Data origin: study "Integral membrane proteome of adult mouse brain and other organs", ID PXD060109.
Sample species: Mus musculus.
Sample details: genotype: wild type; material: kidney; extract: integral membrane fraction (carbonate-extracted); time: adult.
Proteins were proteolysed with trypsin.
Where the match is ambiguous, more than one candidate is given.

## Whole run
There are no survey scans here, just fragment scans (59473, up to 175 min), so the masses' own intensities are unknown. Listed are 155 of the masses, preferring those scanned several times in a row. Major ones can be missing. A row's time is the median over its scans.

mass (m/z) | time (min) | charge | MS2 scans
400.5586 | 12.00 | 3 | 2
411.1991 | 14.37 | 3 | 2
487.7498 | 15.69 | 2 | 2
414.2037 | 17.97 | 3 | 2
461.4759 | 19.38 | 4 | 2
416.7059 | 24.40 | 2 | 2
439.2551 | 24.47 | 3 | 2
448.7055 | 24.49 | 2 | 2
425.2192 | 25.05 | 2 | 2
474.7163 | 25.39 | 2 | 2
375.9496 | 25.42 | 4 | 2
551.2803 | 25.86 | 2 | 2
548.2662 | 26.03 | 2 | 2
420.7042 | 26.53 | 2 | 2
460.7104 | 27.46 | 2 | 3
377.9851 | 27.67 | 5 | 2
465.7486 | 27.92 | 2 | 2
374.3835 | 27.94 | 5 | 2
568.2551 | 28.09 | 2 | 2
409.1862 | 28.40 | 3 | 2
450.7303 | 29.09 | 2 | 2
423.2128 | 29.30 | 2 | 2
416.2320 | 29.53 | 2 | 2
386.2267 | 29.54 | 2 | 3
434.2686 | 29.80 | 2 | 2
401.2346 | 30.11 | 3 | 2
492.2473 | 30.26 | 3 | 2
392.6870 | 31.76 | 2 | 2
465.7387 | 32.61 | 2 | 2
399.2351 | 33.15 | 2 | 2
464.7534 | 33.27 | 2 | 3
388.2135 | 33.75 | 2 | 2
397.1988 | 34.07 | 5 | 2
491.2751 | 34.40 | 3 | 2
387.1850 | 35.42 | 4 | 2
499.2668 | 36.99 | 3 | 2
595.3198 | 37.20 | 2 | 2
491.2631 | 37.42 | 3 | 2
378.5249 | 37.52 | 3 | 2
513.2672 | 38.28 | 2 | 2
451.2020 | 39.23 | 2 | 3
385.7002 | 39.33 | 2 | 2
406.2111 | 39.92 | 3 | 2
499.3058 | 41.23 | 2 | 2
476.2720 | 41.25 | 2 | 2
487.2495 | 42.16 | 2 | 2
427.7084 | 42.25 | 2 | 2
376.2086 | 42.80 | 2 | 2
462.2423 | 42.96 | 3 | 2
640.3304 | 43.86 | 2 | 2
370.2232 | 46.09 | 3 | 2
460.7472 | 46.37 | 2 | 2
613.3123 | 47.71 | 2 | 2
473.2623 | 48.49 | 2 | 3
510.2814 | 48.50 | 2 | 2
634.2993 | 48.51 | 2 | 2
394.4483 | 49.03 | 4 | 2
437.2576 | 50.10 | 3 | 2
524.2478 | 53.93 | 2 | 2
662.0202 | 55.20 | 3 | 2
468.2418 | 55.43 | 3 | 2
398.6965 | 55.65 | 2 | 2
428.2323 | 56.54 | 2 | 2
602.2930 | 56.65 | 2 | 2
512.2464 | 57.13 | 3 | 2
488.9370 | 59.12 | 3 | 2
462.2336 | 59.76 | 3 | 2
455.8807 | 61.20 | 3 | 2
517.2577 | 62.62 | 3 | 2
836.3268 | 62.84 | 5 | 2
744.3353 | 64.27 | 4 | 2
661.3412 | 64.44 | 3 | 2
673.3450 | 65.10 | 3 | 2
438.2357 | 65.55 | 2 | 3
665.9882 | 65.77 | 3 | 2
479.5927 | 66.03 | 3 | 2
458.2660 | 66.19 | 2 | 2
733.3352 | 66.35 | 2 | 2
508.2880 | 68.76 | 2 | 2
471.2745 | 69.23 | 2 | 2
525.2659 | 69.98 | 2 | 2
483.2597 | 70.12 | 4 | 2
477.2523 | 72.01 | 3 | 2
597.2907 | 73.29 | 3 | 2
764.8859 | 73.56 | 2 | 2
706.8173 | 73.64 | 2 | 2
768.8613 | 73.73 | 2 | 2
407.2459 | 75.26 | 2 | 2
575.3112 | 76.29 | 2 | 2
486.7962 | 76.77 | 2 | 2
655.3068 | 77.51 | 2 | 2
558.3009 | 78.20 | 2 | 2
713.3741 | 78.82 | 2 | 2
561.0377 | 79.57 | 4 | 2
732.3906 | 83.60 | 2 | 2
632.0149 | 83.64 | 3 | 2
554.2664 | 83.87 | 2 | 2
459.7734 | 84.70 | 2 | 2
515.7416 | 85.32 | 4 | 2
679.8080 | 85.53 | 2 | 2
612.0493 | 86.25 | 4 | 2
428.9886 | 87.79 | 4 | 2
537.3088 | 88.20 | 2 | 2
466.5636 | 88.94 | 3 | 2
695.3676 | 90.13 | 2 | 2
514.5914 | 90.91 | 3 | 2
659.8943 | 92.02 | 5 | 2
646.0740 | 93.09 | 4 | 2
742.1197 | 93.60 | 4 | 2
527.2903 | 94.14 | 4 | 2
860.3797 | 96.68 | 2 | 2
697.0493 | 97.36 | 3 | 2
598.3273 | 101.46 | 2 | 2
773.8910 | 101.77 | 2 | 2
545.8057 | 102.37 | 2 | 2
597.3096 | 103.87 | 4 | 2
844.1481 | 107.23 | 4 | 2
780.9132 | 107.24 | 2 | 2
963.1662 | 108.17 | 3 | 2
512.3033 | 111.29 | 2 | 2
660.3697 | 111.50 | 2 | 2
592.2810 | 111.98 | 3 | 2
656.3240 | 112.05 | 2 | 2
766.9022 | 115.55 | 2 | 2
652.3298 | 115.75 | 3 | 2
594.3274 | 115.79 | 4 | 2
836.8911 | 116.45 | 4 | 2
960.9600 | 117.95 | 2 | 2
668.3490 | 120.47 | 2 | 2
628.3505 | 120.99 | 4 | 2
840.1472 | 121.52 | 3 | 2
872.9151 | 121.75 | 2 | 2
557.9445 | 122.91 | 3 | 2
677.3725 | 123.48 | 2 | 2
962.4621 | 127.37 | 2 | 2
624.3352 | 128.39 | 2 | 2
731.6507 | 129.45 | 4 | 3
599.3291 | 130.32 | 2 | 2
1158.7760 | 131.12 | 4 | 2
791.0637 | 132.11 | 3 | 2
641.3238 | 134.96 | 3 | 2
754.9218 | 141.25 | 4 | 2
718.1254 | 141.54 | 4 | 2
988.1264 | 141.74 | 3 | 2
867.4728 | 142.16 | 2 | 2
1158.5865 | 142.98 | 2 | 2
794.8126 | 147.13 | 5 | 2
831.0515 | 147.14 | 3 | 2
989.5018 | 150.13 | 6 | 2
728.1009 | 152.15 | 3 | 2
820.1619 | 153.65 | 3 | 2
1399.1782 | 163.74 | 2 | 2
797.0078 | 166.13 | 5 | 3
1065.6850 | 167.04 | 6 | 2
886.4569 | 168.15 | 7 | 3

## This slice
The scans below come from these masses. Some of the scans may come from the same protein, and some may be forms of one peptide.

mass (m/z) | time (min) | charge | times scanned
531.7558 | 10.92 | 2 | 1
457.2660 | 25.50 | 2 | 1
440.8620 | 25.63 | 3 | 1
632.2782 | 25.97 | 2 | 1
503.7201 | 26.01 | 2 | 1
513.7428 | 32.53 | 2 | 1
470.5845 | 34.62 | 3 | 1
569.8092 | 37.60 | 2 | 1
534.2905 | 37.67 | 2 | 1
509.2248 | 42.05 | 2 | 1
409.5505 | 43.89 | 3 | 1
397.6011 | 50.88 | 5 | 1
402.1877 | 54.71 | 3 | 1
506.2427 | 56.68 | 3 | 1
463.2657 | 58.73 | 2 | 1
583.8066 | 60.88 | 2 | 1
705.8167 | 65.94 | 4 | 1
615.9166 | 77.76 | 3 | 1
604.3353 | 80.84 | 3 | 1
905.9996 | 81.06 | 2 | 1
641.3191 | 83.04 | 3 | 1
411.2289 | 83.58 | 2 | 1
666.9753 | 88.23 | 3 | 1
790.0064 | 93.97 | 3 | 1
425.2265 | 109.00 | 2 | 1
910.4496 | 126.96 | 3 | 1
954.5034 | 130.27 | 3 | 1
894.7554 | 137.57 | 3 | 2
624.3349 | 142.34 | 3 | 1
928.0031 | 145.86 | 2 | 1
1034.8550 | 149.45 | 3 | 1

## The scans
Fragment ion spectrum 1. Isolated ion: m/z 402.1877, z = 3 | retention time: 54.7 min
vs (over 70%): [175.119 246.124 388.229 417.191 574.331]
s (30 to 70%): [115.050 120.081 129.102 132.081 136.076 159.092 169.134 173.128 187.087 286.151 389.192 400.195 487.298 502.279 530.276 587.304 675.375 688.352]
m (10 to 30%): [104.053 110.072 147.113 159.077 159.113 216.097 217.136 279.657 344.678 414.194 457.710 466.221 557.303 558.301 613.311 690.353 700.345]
ID: none found
A peptide near this m/z would explain some peaks: REMLTSVNVR, charge 3, m/z 402.22; its peaks: y1 (175.119) | b2 (286.151) | y3 (388.229) | b3 (417.191) | y4 (487.298) | b4 (530.276) | y5 (574.331) | y6 (675.375)

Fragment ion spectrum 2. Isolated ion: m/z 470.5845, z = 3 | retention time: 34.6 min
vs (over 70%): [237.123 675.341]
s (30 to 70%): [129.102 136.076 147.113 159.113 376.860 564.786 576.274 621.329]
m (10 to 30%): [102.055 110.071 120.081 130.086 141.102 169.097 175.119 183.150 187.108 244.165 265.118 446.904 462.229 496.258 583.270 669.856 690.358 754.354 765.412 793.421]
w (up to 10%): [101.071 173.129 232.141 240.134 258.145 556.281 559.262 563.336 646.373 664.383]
ID: APLHQQAAFRDR
Conf.: 90%
Close rivals: none in contention
Fragment annotation: y9^2 (564.786) | y9^3 (376.860) | y10^2 (621.329) | y1 (175.119) | immonium F (120.081) | y11^3 (446.904) | immonium H (110.071) | y8^2 (496.258) | a2 (141.102) | y11^2 (669.856) | b2 (169.097) | immonium Q (101.071)

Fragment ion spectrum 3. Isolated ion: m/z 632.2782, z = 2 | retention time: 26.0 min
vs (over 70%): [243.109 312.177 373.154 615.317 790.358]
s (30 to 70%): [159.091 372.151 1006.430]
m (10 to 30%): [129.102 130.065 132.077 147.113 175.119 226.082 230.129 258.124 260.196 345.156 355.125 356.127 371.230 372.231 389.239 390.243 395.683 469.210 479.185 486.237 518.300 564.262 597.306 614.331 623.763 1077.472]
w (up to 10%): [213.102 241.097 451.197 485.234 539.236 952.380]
ID: WASEPEHDHR
Conf.: 99%
Close rivals: none in contention
Fragment annotation: y2 (312.177) | y6 (790.358) | y8 (1006.430) | immonium W (159.091) | y1 (175.119) | y6^2 (395.683) | b2 (258.124) | a2 (230.129) | y9 (1077.472) | parent-NH3^2 (623.763) | b3 (345.156) | y4 (564.262) | PEHD internal (479.185) | y9^2 (539.236) | y7-H2O^2 (451.197) | b8 (952.380)

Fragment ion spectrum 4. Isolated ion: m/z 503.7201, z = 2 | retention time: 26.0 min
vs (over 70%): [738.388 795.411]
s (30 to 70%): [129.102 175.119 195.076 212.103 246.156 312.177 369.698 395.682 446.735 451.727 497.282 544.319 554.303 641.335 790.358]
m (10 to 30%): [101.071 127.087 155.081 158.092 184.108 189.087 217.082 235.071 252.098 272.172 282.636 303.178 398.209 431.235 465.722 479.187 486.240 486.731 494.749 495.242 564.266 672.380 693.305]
Against scan 3, this peptide measures about 257.12 Da lighter. Recurring here: scan 3's y1, y2, y4, y6 and y6^2.
ID: SEPEHDHR
Conf.: 99%
Close rivals: none in contention
Fragment annotation: y2 (312.177) | y6^2 (395.682) | y1 (175.119) | y6 (790.358) | a2 (189.087) | y4 (564.266) | PEHD internal (479.187) | b2 (217.082) | y5 (693.305) | y4^2 (282.636) | y1-NH3 (158.092)

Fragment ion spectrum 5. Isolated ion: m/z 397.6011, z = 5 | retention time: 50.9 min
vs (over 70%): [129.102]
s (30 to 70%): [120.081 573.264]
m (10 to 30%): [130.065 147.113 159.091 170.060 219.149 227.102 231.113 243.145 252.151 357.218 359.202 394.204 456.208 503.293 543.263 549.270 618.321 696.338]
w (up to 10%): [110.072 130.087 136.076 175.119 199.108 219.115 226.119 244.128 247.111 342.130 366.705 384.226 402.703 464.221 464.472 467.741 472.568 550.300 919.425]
ID: IKDPDAAKPEDWDERAK
Conf.: 99%
Close rivals: none in contention
Fragment annotation: y1-H2O (129.102) | y9^2 (573.264) | immonium W (159.091) | y4^2 (252.151) | y4-H2O^2 (243.145) | y1 (147.113) | y5 (618.321) | KDPD internal (456.208) | y4 (503.293) | y14^3 (543.263) | y6^2 (402.703) | y1-NH3 (130.087) | PED internal (342.130) | y7 (919.425) | y12^3 (472.568)

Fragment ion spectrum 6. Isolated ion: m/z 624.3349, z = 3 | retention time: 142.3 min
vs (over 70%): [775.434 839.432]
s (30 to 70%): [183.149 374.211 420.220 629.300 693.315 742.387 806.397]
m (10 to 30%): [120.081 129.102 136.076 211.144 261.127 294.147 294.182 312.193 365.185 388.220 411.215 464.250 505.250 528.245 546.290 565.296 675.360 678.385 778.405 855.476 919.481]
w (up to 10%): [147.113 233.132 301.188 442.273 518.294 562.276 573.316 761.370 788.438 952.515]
ID: M[Oxidation]LLMMGLLLPLTYAM[Oxidation]K
Conf.: 99%
Close rivals: none in contention
Fragment annotation: y7 (839.432) | y7-CH4SO (775.434) | y5 (629.300) | y7^2 (420.220) | b7 (806.397) | LP-CO internal (183.149) | y6 (742.387) | b6 (693.315) | b3 (374.211) | y12-NH3^2 (675.360) | y5-CH4SO (565.296) | LP internal (211.144) | b2 (261.127) | y3 (365.185) | y4 (528.245) | PLTYA internal (546.290) | y1-H2O (129.102) | y2 (294.147) | PLT internal (312.193) | b8 (919.481) | immonium Y (136.076) | y4-CH4SO (464.250) | a7 (778.405) | y6-CH4SO (678.385) | b4 (505.250) | y7-H2O^2 (411.215) | PLT-H2O internal (294.182) | y7-CH4SO^2 (388.220) | y3-CH4SO (301.188) | y8 (952.515) | y1 (147.113) | a2 (233.132)

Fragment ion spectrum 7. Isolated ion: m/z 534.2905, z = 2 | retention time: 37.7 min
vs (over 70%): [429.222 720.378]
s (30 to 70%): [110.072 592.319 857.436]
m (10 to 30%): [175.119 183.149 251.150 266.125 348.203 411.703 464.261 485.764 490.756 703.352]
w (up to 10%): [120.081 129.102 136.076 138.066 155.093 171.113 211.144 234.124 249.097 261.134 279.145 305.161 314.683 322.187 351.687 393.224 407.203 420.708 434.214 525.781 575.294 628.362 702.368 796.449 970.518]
ID: PLHQQAAFR
Conf.: 99%
Close rivals: none in contention
Fragment annotation: y7^2 (429.222) | y6 (720.378) | immonium H (110.072) | y7 (857.436) | y5 (592.319) | a2 (183.149) | y1 (175.119) | y8^2 (485.764) | y4 (464.261) | LH internal (251.150) | b3 (348.203) | y6-NH3 (703.352) | HQ internal (266.125) | y8 (970.518) | y3 (393.224) | immonium F (120.081) | b2 (211.144) | y2-NH3 (305.161) | parent-NH3^2 (525.781) | y5-NH3 (575.294) | y2 (322.187) | y7-NH3^2 (420.708)

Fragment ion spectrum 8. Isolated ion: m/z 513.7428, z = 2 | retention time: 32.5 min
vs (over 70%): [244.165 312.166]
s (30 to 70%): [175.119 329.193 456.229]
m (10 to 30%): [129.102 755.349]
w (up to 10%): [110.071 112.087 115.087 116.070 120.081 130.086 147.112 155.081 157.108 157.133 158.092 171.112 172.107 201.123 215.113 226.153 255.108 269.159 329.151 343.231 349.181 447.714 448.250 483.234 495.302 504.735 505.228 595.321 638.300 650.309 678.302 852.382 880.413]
ID: DRC[Carbamidomethyl]FVSSR
Conf.: 99%
Close rivals: none in contention
Fragment annotation: y7^2 (456.229) | y1 (175.119) | y6 (755.349) | y1-NH3 (158.092) | y7-NH3^2 (447.714) | parent-H2O^2 (504.735) | b2-NH3 (255.108) | parent-NH3^2 (505.228) | y5 (595.321) | immonium R-NH3 (112.087) | y4 (448.250) | y3 (349.181) | b5 (678.302) | a5 (650.309) | y1-H2O (157.108) | immonium F (120.081)

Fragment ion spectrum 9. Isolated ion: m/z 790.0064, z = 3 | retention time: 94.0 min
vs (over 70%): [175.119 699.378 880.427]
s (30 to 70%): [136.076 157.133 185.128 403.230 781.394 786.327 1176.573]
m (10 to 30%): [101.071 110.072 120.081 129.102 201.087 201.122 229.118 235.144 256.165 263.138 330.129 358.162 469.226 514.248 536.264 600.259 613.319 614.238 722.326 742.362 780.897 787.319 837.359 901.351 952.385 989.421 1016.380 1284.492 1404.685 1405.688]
ID: ALAEEVEVQDGPNDDGEMFM[Oxidation]R
Conf.: 85%
Close rivals: ALAEEVEVQDGPNDDGEM[Oxidation]FMR [10%]
Fragment annotation under the best match: y1 (175.119) | a2 (157.133) | b2 (185.128) | y6 (786.327) | y6-CH4SO (722.326) | y4 (600.259) | AEE internal (330.129) | y7 (901.351) | b6 (613.319) | b7 (742.362) | y7-CH4SO (837.359) | immonium Q (101.071) | y8 (1016.380) | y3 (469.226) | y10^2 (614.238) | y8-CH4SO (952.385) | y4-CH4SO (536.264) | b5 (514.248) | b3 (256.165) | EEV internal (358.162) | immonium F (120.081) | y11 (1284.492)

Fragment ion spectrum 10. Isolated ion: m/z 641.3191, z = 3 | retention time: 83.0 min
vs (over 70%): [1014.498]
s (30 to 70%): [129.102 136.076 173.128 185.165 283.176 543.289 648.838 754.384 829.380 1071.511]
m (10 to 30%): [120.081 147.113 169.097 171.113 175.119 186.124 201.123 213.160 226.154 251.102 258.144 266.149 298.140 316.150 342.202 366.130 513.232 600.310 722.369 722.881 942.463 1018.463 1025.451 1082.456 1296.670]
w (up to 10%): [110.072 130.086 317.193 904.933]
ID: LSDYFPK[Carbamidomethyl]PYPNPEAAR
Conf.: 75%
Close rivals: none in contention
Fragment annotation: y9 (1014.498) | a2 (173.128) | PK[Carbamidomethyl] internal (283.176) | y5 (543.289) | immonium Y (136.076) | y11^2 (648.838) | y7 (754.384) | b2 (201.123) | immonium F (120.081) | y1 (175.119) | y11 (1296.670) | y10^2 (600.310) | SDY internal (366.130) | b3 (316.150) | b3-H2O (298.140) | y12^2 (722.369) | y3 (317.193) | y15^2 (904.933)

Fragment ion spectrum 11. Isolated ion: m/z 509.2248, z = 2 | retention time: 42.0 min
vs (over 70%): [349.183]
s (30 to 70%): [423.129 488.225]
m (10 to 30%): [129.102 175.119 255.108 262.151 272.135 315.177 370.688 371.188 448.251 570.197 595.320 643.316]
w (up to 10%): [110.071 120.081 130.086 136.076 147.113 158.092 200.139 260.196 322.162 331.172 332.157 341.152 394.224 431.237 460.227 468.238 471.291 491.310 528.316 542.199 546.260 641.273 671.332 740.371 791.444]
Against scan 8, the neutral mass is about 9.04 Da lighter. The peaks in common include scan 8's y1, y3, y4 and y5.
ID: DRC[Trioxidation]FVSSR
Conf.: 90%
Close rivals: none in contention
Fragment annotation: y3 (349.183) | b3 (423.129) | y4 (448.251) | y1 (175.119) | y5 (595.320) | b4 (570.197) | y2 (262.151) | b2-NH3 (255.108) | b2 (272.135) | a4 (542.199) | y1-NH3 (158.092) | immonium F (120.081) | y3-H2O (331.172) | y3-NH3 (332.157)

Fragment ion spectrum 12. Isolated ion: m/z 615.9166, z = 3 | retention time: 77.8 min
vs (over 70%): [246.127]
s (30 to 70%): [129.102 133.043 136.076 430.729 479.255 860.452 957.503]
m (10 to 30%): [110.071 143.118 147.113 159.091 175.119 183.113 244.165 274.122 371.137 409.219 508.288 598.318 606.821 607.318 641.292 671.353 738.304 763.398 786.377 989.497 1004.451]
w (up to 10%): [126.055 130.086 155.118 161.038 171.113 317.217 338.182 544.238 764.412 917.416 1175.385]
ID: [Gln->pyro-Glu]-QVC[Carbamidomethyl]SSC[Carbamidomethyl]HSMDYVAYR
Conf.: 99%
Close rivals: none in contention
Fragment annotation: immonium C(cam) (133.043) | immonium Y (136.076) | a2 (183.113) | y3 (409.219) | y1 (175.119) | y8 (1004.451) | immonium H (110.071) | y5 (671.353) | y4 (508.288) | y6 (786.377) | b3 (371.137) | y12^2 (738.304) | y7 (917.416) | b10 (1175.385) | y2 (338.182)

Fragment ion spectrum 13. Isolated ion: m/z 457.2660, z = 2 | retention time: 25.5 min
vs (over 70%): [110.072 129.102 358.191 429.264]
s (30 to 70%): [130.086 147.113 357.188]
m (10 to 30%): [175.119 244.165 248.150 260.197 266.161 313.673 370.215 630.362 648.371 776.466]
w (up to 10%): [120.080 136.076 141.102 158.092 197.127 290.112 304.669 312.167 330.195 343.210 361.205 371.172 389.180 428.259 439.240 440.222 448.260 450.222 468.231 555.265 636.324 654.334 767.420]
ID: HKW[Oxidation]SVLK
Conf.: 90%
Close rivals: none in contention
Fragment annotation: immonium H (110.072) | y1-H2O (129.102) | y1 (147.113) | y1-NH3 (130.086) | y6 (776.466) | y5-H2O (630.362) | b2 (266.161) | y2 (260.197) | y5 (648.371) | b2-H2O (248.150) | W[Oxidation]SV-H2O internal (371.172) | b5-H2O (636.324) | b5 (654.334) | b6 (767.420) | parent-H2O^2 (448.260) | W[Oxidation]S internal (290.112) | b4 (555.265) | b3 (468.231) | b3-H2O (450.222) | W[Oxidation]SV internal (389.180)

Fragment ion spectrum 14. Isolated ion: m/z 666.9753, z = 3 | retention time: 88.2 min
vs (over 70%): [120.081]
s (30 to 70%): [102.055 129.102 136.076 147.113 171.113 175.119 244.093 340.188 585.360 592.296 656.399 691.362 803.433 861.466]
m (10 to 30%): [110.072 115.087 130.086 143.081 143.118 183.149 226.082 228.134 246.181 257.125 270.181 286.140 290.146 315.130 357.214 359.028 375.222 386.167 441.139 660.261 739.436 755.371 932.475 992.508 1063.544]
ID: AANEAGYFNEEM[Oxidation]APIEVK
Conf.: 99%
Close rivals: none in contention
Fragment annotation: immonium F (120.081) | y5 (585.360) | immonium Y (136.076) | y1-H2O (129.102) | y1 (147.113) | y6 (656.399) | NE internal (244.093) | y7 (803.433) | immonium E (102.055) | PIE internal (340.188) | a2 (115.087) | y2 (246.181) | b2 (143.081) | y1-NH3 (130.086) | ANE internal (315.130) | y3 (375.222) | NE-H2O internal (226.082) | b3 (257.125) | y3-H2O (357.214) | y8 (932.475) | y7-CH4SO (739.436) | b4 (386.167) | b7-NH3 (660.261)

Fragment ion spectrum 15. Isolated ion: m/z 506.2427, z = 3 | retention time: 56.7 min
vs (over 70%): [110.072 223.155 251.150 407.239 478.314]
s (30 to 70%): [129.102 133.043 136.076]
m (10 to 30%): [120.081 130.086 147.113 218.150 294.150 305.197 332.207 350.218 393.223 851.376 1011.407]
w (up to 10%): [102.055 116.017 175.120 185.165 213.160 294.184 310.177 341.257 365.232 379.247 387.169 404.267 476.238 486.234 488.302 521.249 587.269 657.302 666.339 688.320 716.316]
ID: HLVGVC[Carbamidomethyl]YT[Dehydrated]EEEAK
Conf.: 45%
Close rivals: HLVGVC[Carbamidomethyl]YTE[Dehydrated]EEAK [35%]
Fragment annotation under the best match: b2 (251.150) | b4 (407.239) | immonium H (110.072) | a2 (223.155) | y1-H2O (129.102) | immonium C(cam) (133.043) | immonium Y (136.076) | y7 (851.376) | y1 (147.113) | b3-H2O (332.207) | b3 (350.218) | y1-NH3 (130.086) | y2 (218.150) | y8 (1011.407) | LV-CO internal (185.165) | b6 (666.339) | LV internal (213.160) | b9^2 (521.249) | y6 (688.320) | immonium E (102.055) | b5-H2O (488.302) | y5-H2O (587.269) | y4 (476.238) | a4 (379.247)

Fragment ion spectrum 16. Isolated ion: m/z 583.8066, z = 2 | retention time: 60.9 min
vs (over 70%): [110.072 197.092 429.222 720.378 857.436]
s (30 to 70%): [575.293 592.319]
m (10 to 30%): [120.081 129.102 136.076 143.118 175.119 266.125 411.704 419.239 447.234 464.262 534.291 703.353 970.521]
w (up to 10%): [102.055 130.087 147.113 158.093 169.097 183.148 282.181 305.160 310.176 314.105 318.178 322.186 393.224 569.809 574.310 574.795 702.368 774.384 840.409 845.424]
Compared with scan 7, the neutral mass is about 99.03 Da heavier. Recurring here: scan 7's y2, y3, y4, y5, y6, y7, y7^2 and y8. Moved by the same mass: that scan's b2 to 310.176 (b3 here), b3 to 447.234 (b4 here).
ID: [Formyl]-APLHQQAAFR
Conf.: 90%
Close rivals: none in contention
Fragment annotation: y6 (720.378) | immonium H (110.072) | y7 (857.436) | y7^2 (429.222) | b2 (197.092) | y5 (592.319) | b5 (575.293) | y1 (175.119) | y4 (464.262) | b4 (447.234) | y9^2 (534.291) | b6 (703.353) | y8 (970.521) | immonium F (120.081) | a4 (419.239) | HQ internal (266.125) | y3 (393.224) | a3 (282.181) | b8 (845.424) | b7 (774.384) | y2-NH3 (305.160) | a2 (169.097) | y2 (322.186) | b3 (310.176) | y7-NH3 (840.409) | y1-NH3 (158.093) | parent-H2O^2 (574.795)

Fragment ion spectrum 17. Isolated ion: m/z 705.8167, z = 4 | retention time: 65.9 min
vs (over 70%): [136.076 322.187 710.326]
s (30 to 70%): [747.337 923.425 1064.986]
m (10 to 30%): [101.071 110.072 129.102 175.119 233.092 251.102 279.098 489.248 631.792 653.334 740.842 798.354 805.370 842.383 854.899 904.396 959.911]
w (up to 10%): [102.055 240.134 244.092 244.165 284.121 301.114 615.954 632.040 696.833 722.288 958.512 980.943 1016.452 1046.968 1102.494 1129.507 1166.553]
ID: YDQGVEPADHLDGSTEEQRQQDFR
Conf.: 99%
Close rivals: none in contention
Fragment annotation: y2 (322.187) | immonium Y (136.076) | y18^3 (710.326) | y18^2 (1064.986) | y15^2 (923.425) | y12^2 (740.842) | y13^2 (798.354) | immonium Q (101.071) | y14^2 (854.899) | b2 (279.098) | a2 (251.102) | y21^3 (805.370) | y7^2 (489.248) | immonium H (110.072) | y1 (175.119) | y19^2 (1129.507) | y15^3 (615.954) | immonium E (102.055) | y17^2 (1016.452) | DQ internal (244.092) | DQG internal (301.114) | y16^2 (980.943)

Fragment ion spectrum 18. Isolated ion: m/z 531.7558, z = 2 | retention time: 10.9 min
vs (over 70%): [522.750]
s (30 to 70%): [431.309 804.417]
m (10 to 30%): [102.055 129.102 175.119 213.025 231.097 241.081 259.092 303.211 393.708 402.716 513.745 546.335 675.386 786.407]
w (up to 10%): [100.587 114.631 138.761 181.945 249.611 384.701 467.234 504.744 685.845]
ID: EEEEDKKR
Conf.: 99%
Close rivals: none in contention
Fragment annotation: parent-H2O^2 (522.750) | y6 (804.417) | y3 (431.309) | b2-H2O (241.081) | y1 (175.119) | a2 (231.097) | y4 (546.335) | b2 (259.092) | y5 (675.386) | a1 (102.055) | y6^2 (402.716) | y6-H2O^2 (393.708) | y2 (303.211) | y6-H2O (786.407) | y7^2 (467.234)

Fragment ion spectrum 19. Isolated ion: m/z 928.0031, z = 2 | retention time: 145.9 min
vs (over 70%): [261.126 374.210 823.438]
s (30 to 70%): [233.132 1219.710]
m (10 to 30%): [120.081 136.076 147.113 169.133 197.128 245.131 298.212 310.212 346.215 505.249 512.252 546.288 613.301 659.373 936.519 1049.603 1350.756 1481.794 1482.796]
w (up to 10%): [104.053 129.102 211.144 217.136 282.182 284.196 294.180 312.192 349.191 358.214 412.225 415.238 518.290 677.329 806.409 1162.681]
Compared with scan 6, the neutral mass is about 15.99 Da lighter. The peaks in common include that scan's b2, b3, b4 and y1. Shifted by that mass: scan 6's y3 to 349.191, y4 to 512.252, y5 to 613.301, y7 to 823.438, y8 to 936.519.
ID: M[Oxidation]LLMMGLLLPLTYAMK
Conf.: 99%
Close rivals: none in contention
Fragment annotation: b3 (374.210) | y7 (823.438) | b2 (261.126) | a2 (233.132) | y11 (1219.710) | y8 (936.519) | PLTYA internal (546.288) | b3-CH4SO (310.212) | y5 (613.301) | y9 (1049.603) | y12 (1350.756) | b4 (505.249) | b2-CH4SO (197.128) | y13 M+1 (1482.796) | a3 (346.215) | y4 (512.252) | immonium Y (136.076) | y1 (147.113) | LM internal (245.131) | y13 (1481.794) | y1-H2O (129.102) | PLT-H2O internal (294.180) | GLL internal (284.196) | LM-CO internal (217.136) | PLT internal (312.192) | y3 (349.191) | LP internal (211.144) | MGLL internal (415.238) | PLTYAM internal (677.329) | LLM internal (358.214) | y10 (1162.681) | immonium M (104.053)

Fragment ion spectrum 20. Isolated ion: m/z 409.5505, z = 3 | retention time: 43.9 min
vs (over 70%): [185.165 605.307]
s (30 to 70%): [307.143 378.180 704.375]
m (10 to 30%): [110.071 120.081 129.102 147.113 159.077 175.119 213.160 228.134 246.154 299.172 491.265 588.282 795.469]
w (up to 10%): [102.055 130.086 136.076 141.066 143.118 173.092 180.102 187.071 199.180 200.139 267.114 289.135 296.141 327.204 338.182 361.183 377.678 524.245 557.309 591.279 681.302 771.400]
ID: GEGLVLEH[Carbamidomethyl]STK
Conf.: 35%
Close rivals: GEGLVLE[Carbamidomethyl]HSTK [5%]
Fragment annotation under the best match: y1-H2O (129.102) | y1 (147.113) | a2 (159.077) | immonium H (110.071) | y1-NH3 (130.086) | immonium E (102.055) | y6 (771.400) | b2 (187.071)

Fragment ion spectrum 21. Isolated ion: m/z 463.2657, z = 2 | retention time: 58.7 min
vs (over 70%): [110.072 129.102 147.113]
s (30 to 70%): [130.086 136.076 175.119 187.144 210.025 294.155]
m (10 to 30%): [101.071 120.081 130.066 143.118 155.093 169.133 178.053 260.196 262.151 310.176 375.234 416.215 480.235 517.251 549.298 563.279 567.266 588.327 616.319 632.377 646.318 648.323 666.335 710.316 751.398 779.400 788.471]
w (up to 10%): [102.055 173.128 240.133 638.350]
Relative to scan 13, this peptide measures about 12.00 Da heavier. Shared peaks include scan 13's y1 and y2. Shifted by that mass: that scan's b3 to 480.235, b4 to 567.266, b5 to 666.335, y6 to 788.471.
ID: HK[Formyl]WSVLK
Conf.: 55%
Close rivals: [Formyl]-HKWSVLK [35%]
Fragment annotation under the best match: y1-H2O (129.102) | immonium H (110.072) | y1 (147.113) | y1-NH3 (130.086) | b2 (294.155) | y2 (260.196) | b5-H2O (648.323) | b4 (567.266) | b5 (666.335) | y5 (632.377) | b3 (480.235) | y6 (788.471)

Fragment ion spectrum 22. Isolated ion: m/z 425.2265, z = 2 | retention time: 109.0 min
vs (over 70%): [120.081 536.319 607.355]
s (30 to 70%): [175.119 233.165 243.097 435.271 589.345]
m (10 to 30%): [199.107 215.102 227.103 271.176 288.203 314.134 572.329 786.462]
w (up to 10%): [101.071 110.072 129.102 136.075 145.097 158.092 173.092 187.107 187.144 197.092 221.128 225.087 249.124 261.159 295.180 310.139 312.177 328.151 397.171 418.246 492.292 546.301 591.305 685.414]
ID: [Formyl]-DVATFLR
Conf.: 85%
Close rivals: none in contention
Fragment annotation: y4 (536.319) | y5 (607.355) | immonium F (120.081) | b2 (243.097) | y1 (175.119) | y5-H2O (589.345) | y3 (435.271) | FL-CO internal (233.165) | a2 (215.102) | y2 (288.203) | b3 (314.134) | y2-NH3 (271.176) | b2-H2O (225.087) | TF internal (249.124) | y1-NH3 (158.092) | FL internal (261.159) | AT internal (173.092) | b4-H2O (397.171) | y3-NH3 (418.246) | TF-CO internal (221.128) | AT-CO internal (145.097)

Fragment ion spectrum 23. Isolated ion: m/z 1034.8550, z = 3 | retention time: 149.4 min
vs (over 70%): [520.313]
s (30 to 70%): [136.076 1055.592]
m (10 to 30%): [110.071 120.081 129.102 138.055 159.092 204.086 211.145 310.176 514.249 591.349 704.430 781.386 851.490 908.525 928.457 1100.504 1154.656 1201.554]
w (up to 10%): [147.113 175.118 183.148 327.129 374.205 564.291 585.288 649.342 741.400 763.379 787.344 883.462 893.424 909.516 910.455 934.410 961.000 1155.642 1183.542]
ID: LGTSQFFFGDTPSTLDAYVFGFLAPLYK
Conf.: 90%
Close rivals: none in contention
Fragment annotation: y4 (520.313) | immonium Y (136.076) | y9 (1055.592) | y8 (908.525) | y2 (310.176) | y5 (591.349) | PSTLD internal (514.249) | immonium F (120.081) | b11 (1201.554) | PL internal (211.145) | b8 (928.457) | y10 (1154.656) | b7 (781.386) | y6 (704.430) | y1-H2O (129.102) | b10 (1100.504) | y1 (147.113) | PSTLDA internal (585.288) | PLY internal (374.205) | PL-CO internal (183.148) | b11-H2O (1183.542) | b7-H2O (763.379) | b8-H2O (910.455)

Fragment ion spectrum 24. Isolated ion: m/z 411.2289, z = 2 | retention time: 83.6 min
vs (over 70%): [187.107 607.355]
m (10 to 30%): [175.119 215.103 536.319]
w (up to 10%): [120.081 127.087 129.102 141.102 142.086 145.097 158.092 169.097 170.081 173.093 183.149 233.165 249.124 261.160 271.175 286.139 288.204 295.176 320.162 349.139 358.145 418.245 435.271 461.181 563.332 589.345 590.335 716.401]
Against scan 22, the neutral mass is about 28.00 Da lighter. Recurring here: scan 22's y1, y2, y3, y4 and y5. Shifted by that mass: scan 22's b2 to 215.103, b3 to 286.139.
ID: DVATFLR
Conf.: 99%
Close rivals: none in contention
Fragment annotation: a2 (187.107) | y5 (607.355) | b2 (215.103) | y4 (536.319) | y1 (175.119) | y5-H2O (589.345) | y3 (435.271) | immonium F (120.081) | y2-NH3 (271.175) | y3-NH3 (418.245) | y5-NH3 (590.335) | y2 (288.204) | ATF internal (320.162) | y1-NH3 (158.092) | AT internal (173.093) | FL-CO internal (233.165) | TF internal (249.124) | b3 (286.139) | AT-CO internal (145.097) | y5-H2O^2 (295.176) | FL internal (261.160)

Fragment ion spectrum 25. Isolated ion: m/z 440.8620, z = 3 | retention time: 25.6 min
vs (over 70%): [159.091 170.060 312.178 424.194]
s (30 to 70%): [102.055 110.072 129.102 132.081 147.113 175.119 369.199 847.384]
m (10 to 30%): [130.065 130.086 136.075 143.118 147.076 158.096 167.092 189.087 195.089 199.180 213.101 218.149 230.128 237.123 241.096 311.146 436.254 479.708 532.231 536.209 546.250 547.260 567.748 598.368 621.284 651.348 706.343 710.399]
ID: WASEPEH[Carbamidomethyl]DHR
Conf.: 45%
Close rivals: WASEPEHDH[Carbamidomethyl]R [15%]; WASEPEHD[Carbamidomethyl]HR [10%]
Fragment annotation under the best match: y6^2 (424.194) | immonium W (159.091) | y2 (312.178) | y1 (175.119) | immonium H (110.072) | y6 (847.384) | immonium E (102.055) | y9^2 (567.748) | y7-H2O^2 (479.708) | y4^2 (311.146) | y4 (621.284) | PEH[Carbamidomethyl]D internal (536.209) | a2 (230.128) | y8^2 (532.231)

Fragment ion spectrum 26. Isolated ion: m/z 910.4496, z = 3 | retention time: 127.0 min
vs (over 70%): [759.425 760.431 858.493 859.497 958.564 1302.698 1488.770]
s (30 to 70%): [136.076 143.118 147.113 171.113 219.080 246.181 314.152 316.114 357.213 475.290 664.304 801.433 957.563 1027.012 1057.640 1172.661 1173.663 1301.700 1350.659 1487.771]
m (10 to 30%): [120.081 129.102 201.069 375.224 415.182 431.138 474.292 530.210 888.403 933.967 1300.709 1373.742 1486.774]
ID: VAEDYVSVAAFQVMTEDKGVDLSQK
Conf.: 90%
Close rivals: none in contention
Fragment annotation: b2 (171.113) | immonium Y (136.076) | y1 (147.113) | y12 (1350.659) | y19^2 (1027.012) | y4 (475.290) | a2 (143.118) | y17^2 (933.967) | y1-H2O (129.102) | immonium F (120.081) | b4 (415.182)
Probable co-eluting peptide: MSINAEDVVVGDLVEVK, charge 2, m/z 908.97; its peaks: b2 (219.080) | y2 (246.181) | y3 (375.224) | y4 (474.292) | y7 (759.425) | y8 (858.493) | y9 (957.563)

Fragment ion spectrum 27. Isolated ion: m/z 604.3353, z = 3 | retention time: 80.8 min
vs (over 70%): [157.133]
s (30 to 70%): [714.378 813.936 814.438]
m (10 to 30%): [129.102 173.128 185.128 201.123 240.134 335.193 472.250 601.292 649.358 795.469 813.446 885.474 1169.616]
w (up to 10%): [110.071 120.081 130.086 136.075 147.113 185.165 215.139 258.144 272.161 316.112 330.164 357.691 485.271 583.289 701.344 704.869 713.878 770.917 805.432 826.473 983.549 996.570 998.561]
ID: AISLEKGEGLVLEHSTK
Conf.: 99%
Close rivals: none in contention
Fragment annotation: a2 (157.133) | y15^2 M+1 (814.438) | y6 (714.378) | y15^2 (813.936) | y1-H2O (129.102) | b2 (185.128) | y4 (472.250) | y11 (1169.616) | y7 (813.446) | IS-CO internal (173.128) | EK-H2O internal (240.134) | y12^2 (649.358) | IS internal (201.123) | y5 (601.292) | b9 (885.474) | y3 (335.193) | y9 (983.549) | immonium H (110.071) | y1 (147.113) | y6^2 (357.691) | y13^2 (713.878) | b10 (998.561) | y15-NH3^2 (805.432) | EK internal (258.144) | b3 (272.161) | y1-NH3 (130.086) | y13-H2O^2 (704.869) | SLE internal (330.164) | y5-H2O (583.289)

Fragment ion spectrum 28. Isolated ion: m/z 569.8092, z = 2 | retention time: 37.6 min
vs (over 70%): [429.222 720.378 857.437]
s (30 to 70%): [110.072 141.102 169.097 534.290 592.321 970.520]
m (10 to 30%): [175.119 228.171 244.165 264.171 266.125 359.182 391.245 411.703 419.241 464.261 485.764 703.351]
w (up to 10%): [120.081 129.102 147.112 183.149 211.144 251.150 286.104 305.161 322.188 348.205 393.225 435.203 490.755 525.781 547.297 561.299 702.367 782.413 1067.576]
Compared with scan 16, this peptide measures about 27.99 Da lighter. Shared peaks include scan 16's y3, y4, y5, y6, y7, y7^2, y8 and y9^2. Shifted by that mass: scan 16's b2 to 169.097, b4 to 419.241, b5 to 547.297.
ID: APLHQQAAFR
Conf.: 99%
Close rivals: none in contention
Fragment annotation: y7^2 (429.222) | y6 (720.378) | y7 (857.437) | y9^2 (534.290) | y8 (970.520) | immonium H (110.072) | b2 (169.097) | y5 (592.321) | a2 (141.102) | y1 (175.119) | y4 (464.261) | y6-NH3 (703.351) | y8^2 (485.764) | b3-H2O (264.171) | b4 (419.241) | a4 (391.245) | HQ internal (266.125) | parent-NH3^2 (561.299) | PL-CO internal (183.149) | LH internal (251.150) | y3 (393.225) | b5 (547.297) | PL internal (211.144) | PLH internal (348.205) | y2 (322.188) | immonium F (120.081) | y9 (1067.576) | y2-NH3 (305.161) | y9-NH3^2 (525.781)

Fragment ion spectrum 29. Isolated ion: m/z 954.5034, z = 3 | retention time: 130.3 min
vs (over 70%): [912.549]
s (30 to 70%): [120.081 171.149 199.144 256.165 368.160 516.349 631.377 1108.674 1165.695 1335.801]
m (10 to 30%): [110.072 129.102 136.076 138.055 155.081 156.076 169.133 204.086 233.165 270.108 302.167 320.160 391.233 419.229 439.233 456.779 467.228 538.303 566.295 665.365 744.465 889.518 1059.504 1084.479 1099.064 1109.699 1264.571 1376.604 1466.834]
ID: VVGYFVSGC[Carbamidomethyl]DPTIMGIGPVPAIN[Deamidated]GALKK
Conf.: 99%
Close rivals: none in contention
Fragment annotation: y9 (912.549) | y12 (1165.695) | y6 (631.377) | a2 (171.149) | y5 (516.349) | y11 (1108.674) | b2 (199.144) | b3 (256.165) | immonium F (120.081) | GYF internal (368.160) | y14 (1335.801) | immonium Y (136.076) | y9^2 (456.779) | a4 (391.233) | VGYF internal (467.228) | y15 (1466.834) | y1-H2O (129.102) | b5 (566.295) | GP internal (155.081) | y18^2 (889.518) | a5 (538.303) | b10 (1084.479) | y22^2 (1099.064) | VGY internal (320.160) | y7 (744.465) | b4 (419.229) | b12-H2O (1264.571) | b6 (665.365)

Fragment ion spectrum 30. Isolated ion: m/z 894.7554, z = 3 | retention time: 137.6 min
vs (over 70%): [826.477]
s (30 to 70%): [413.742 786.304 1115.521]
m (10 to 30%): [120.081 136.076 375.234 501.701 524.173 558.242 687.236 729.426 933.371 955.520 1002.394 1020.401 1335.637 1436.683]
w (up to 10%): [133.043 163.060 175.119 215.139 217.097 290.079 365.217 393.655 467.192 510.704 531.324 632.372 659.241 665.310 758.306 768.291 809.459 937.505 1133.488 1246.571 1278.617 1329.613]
ID: [Formyl]-HGGEDYVFSLLTGYC[Carbamidomethyl]EPPTGVSLR
Conf.: 75%
Close rivals: none in contention
Fragment annotation: y8 (826.477) | y8^2 (413.742) | b7 (786.304) | b6 (687.236) | b9-H2O (1002.394) | immonium Y (136.076) | y12 (1335.637) | y9 (955.520) | b8 (933.371) | y7 (729.426) | b5 (524.173) | y3 (375.234) | b9 (1020.401) | y13 (1436.683) | b9-H2O^2 (501.701) | immonium F (120.081) | b10-H2O^2 (558.242) | y11 (1278.617) | b10 (1133.488) | y5 (531.324) | y1 (175.119) | C[Carbamidomethyl]E internal (290.079) | y7^2 (365.217) | b11 (1246.571) | immonium C(cam) (133.043) | a6 (659.241) | b9^2 (510.704) | a7 (758.306) | y9-H2O (937.505) | b7-H2O (768.291) | b7^2 (393.655) | LT internal (215.139) | b12-H2O^2 (665.310) | y6 (632.372) | b12-H2O (1329.613) | b8^2 (467.192)

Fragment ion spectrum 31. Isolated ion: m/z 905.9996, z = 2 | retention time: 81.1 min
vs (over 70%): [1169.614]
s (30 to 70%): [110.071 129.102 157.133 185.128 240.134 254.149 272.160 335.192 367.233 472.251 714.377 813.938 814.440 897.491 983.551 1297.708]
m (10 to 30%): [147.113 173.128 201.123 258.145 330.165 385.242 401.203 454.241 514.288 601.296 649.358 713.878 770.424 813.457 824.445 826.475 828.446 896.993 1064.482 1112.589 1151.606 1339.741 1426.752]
Same neutral mass as scan 27, in a different charge state and at about the same time. Recurring here: scan 27's y4, y5, y6, y9, y11, y12^2, y13^2 and y15^2.
ID: AISLEKGEGLVLEHSTK
Conf.: 99%
Close rivals: none in contention
Fragment annotation: y11 (1169.614) | b3 (272.160) | y4 (472.251) | y1-H2O (129.102) | y15^2 M+1 (814.440) | a2 (157.133) | y6 (714.377) | b2 (185.128) | y3 (335.192) | b3-H2O (254.149) | y12 (1297.708) | EK-H2O internal (240.134) | immonium H (110.071) | y9 (983.551) | parent-NH3^2 (897.491) | y15^2 (813.938) | b4-H2O (367.233) | IS internal (201.123) | y5 (601.296) | y12^2 (649.358) | y13 (1426.752) | SLE internal (330.165) | parent-H2O^2 (896.993) | IS-CO internal (173.128) | b5 (514.288) | b8 (828.446) | y10 (1112.589) | EK internal (258.145) | y11-H2O (1151.606) | y1 (147.113) | y4-H2O (454.241) | b4 (385.242) | b13 (1339.741) | y13^2 (713.878) | y14^2 (770.424)

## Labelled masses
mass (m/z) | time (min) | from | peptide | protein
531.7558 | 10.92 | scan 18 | EEEEDKKR | Calr
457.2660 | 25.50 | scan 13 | HKW[Oxidation]SVLK | Cyc1
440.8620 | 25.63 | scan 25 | WASEPEH[Carbamidomethyl]DHR (only a guess) | Cyc1, if the peptide is right
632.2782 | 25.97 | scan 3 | WASEPEHDHR | Cyc1
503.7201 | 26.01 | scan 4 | SEPEHDHR | Cyc1
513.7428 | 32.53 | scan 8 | DRC[Carbamidomethyl]FVSSR | Slc3a1
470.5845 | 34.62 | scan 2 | APLHQQAAFRDR | Slc3a1
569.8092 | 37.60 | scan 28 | APLHQQAAFR | Slc3a1
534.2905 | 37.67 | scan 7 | PLHQQAAFR | Slc3a1
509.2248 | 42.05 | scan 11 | DRC[Trioxidation]FVSSR | Slc3a1
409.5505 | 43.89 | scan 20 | GEGLVLEH[Carbamidomethyl]STK (only a guess) | Slc3a1, if the peptide is right
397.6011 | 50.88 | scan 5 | IKDPDAAKPEDWDERAK | Calr
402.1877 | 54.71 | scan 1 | unknown | -
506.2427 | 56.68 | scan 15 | HLVGVC[Carbamidomethyl]YT[Dehydrated]EEEAK (only a guess) | Cyc1, if the peptide is right
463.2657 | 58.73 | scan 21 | HK[Formyl]WSVLK (site uncertain) | Cyc1
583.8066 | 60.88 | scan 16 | [Formyl]-APLHQQAAFR | Slc3a1
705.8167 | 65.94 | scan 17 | YDQGVEPADHLDGSTEEQRQQDFR | Ush1c (or a close relative)
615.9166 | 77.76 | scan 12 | [Gln->pyro-Glu]-QVC[Carbamidomethyl]SSC[Carbamidomethyl]HSMDYVAYR | Cyc1
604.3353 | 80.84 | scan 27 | AISLEKGEGLVLEHSTK | Slc3a1
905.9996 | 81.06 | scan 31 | AISLEKGEGLVLEHSTK | Slc3a1
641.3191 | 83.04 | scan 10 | LSDYFPK[Carbamidomethyl]PYPNPEAAR (uncertain) | Cyc1, if the peptide is right
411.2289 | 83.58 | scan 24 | DVATFLR | Cyc1 (or a close relative)
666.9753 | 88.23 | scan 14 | AANEAGYFNEEM[Oxidation]APIEVK | Acaa2
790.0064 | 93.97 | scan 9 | ALAEEVEVQDGPNDDGEMFM[Oxidation]R (site uncertain) | Cyc1
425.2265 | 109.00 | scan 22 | [Formyl]-DVATFLR | Cyc1 (or a close relative)
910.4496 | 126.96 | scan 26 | VAEDYVSVAAFQVMTEDKGVDLSQK | Rab24
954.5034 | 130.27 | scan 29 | VVGYFVSGC[Carbamidomethyl]DPTIMGIGPVPAIN[Deamidated]GALKK | Acaa2
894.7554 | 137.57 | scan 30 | [Formyl]-HGGEDYVFSLLTGYC[Carbamidomethyl]EPPTGVSLR (uncertain) | Cyc1, if the peptide is right
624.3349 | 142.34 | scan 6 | M[Oxidation]LLMMGLLLPLTYAM[Oxidation]K | Cyc1
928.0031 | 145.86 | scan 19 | M[Oxidation]LLMMGLLLPLTYAMK | Cyc1
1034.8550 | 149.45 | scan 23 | LGTSQFFFGDTPSTLDAYVFGFLAPLYK | Mtx3

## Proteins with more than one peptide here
- Scans 2, 7, 8, 11, 16, 27, 28 and 31: 5 peptides of Amino acid transporter heavy chain SLC3A1 (Slc3a1, Q91WV7). These scans cover residues 637-671 of its 685 residues. Scan 20 may belong here too.
- Scans 3, 4, 6, 9, 12, 13, 19, 21, 22 and 24: 7 peptides of Cytochrome c1, heme protein, mitochondrial (Cyc1, Q9D0M3). These scans cover residues 119-133, 147-167, 269-285, 292-307 and 309-315 of its 325 residues. 1 of the peptides could also come from a close relative. Scans 10, 15, 25 and 30 may belong here too.
- Scans 5 and 18: 2 peptides of Calreticulin (Calr, P14211). These scans cover residues 208-224 and 369-376 of its 416 residues.
- Scans 14 and 29: 2 peptides of 3-ketoacyl-CoA thiolase, mitochondrial (Acaa2, Q8BWT1). These scans cover residues 192-209 and 279-306 of its 397 residues.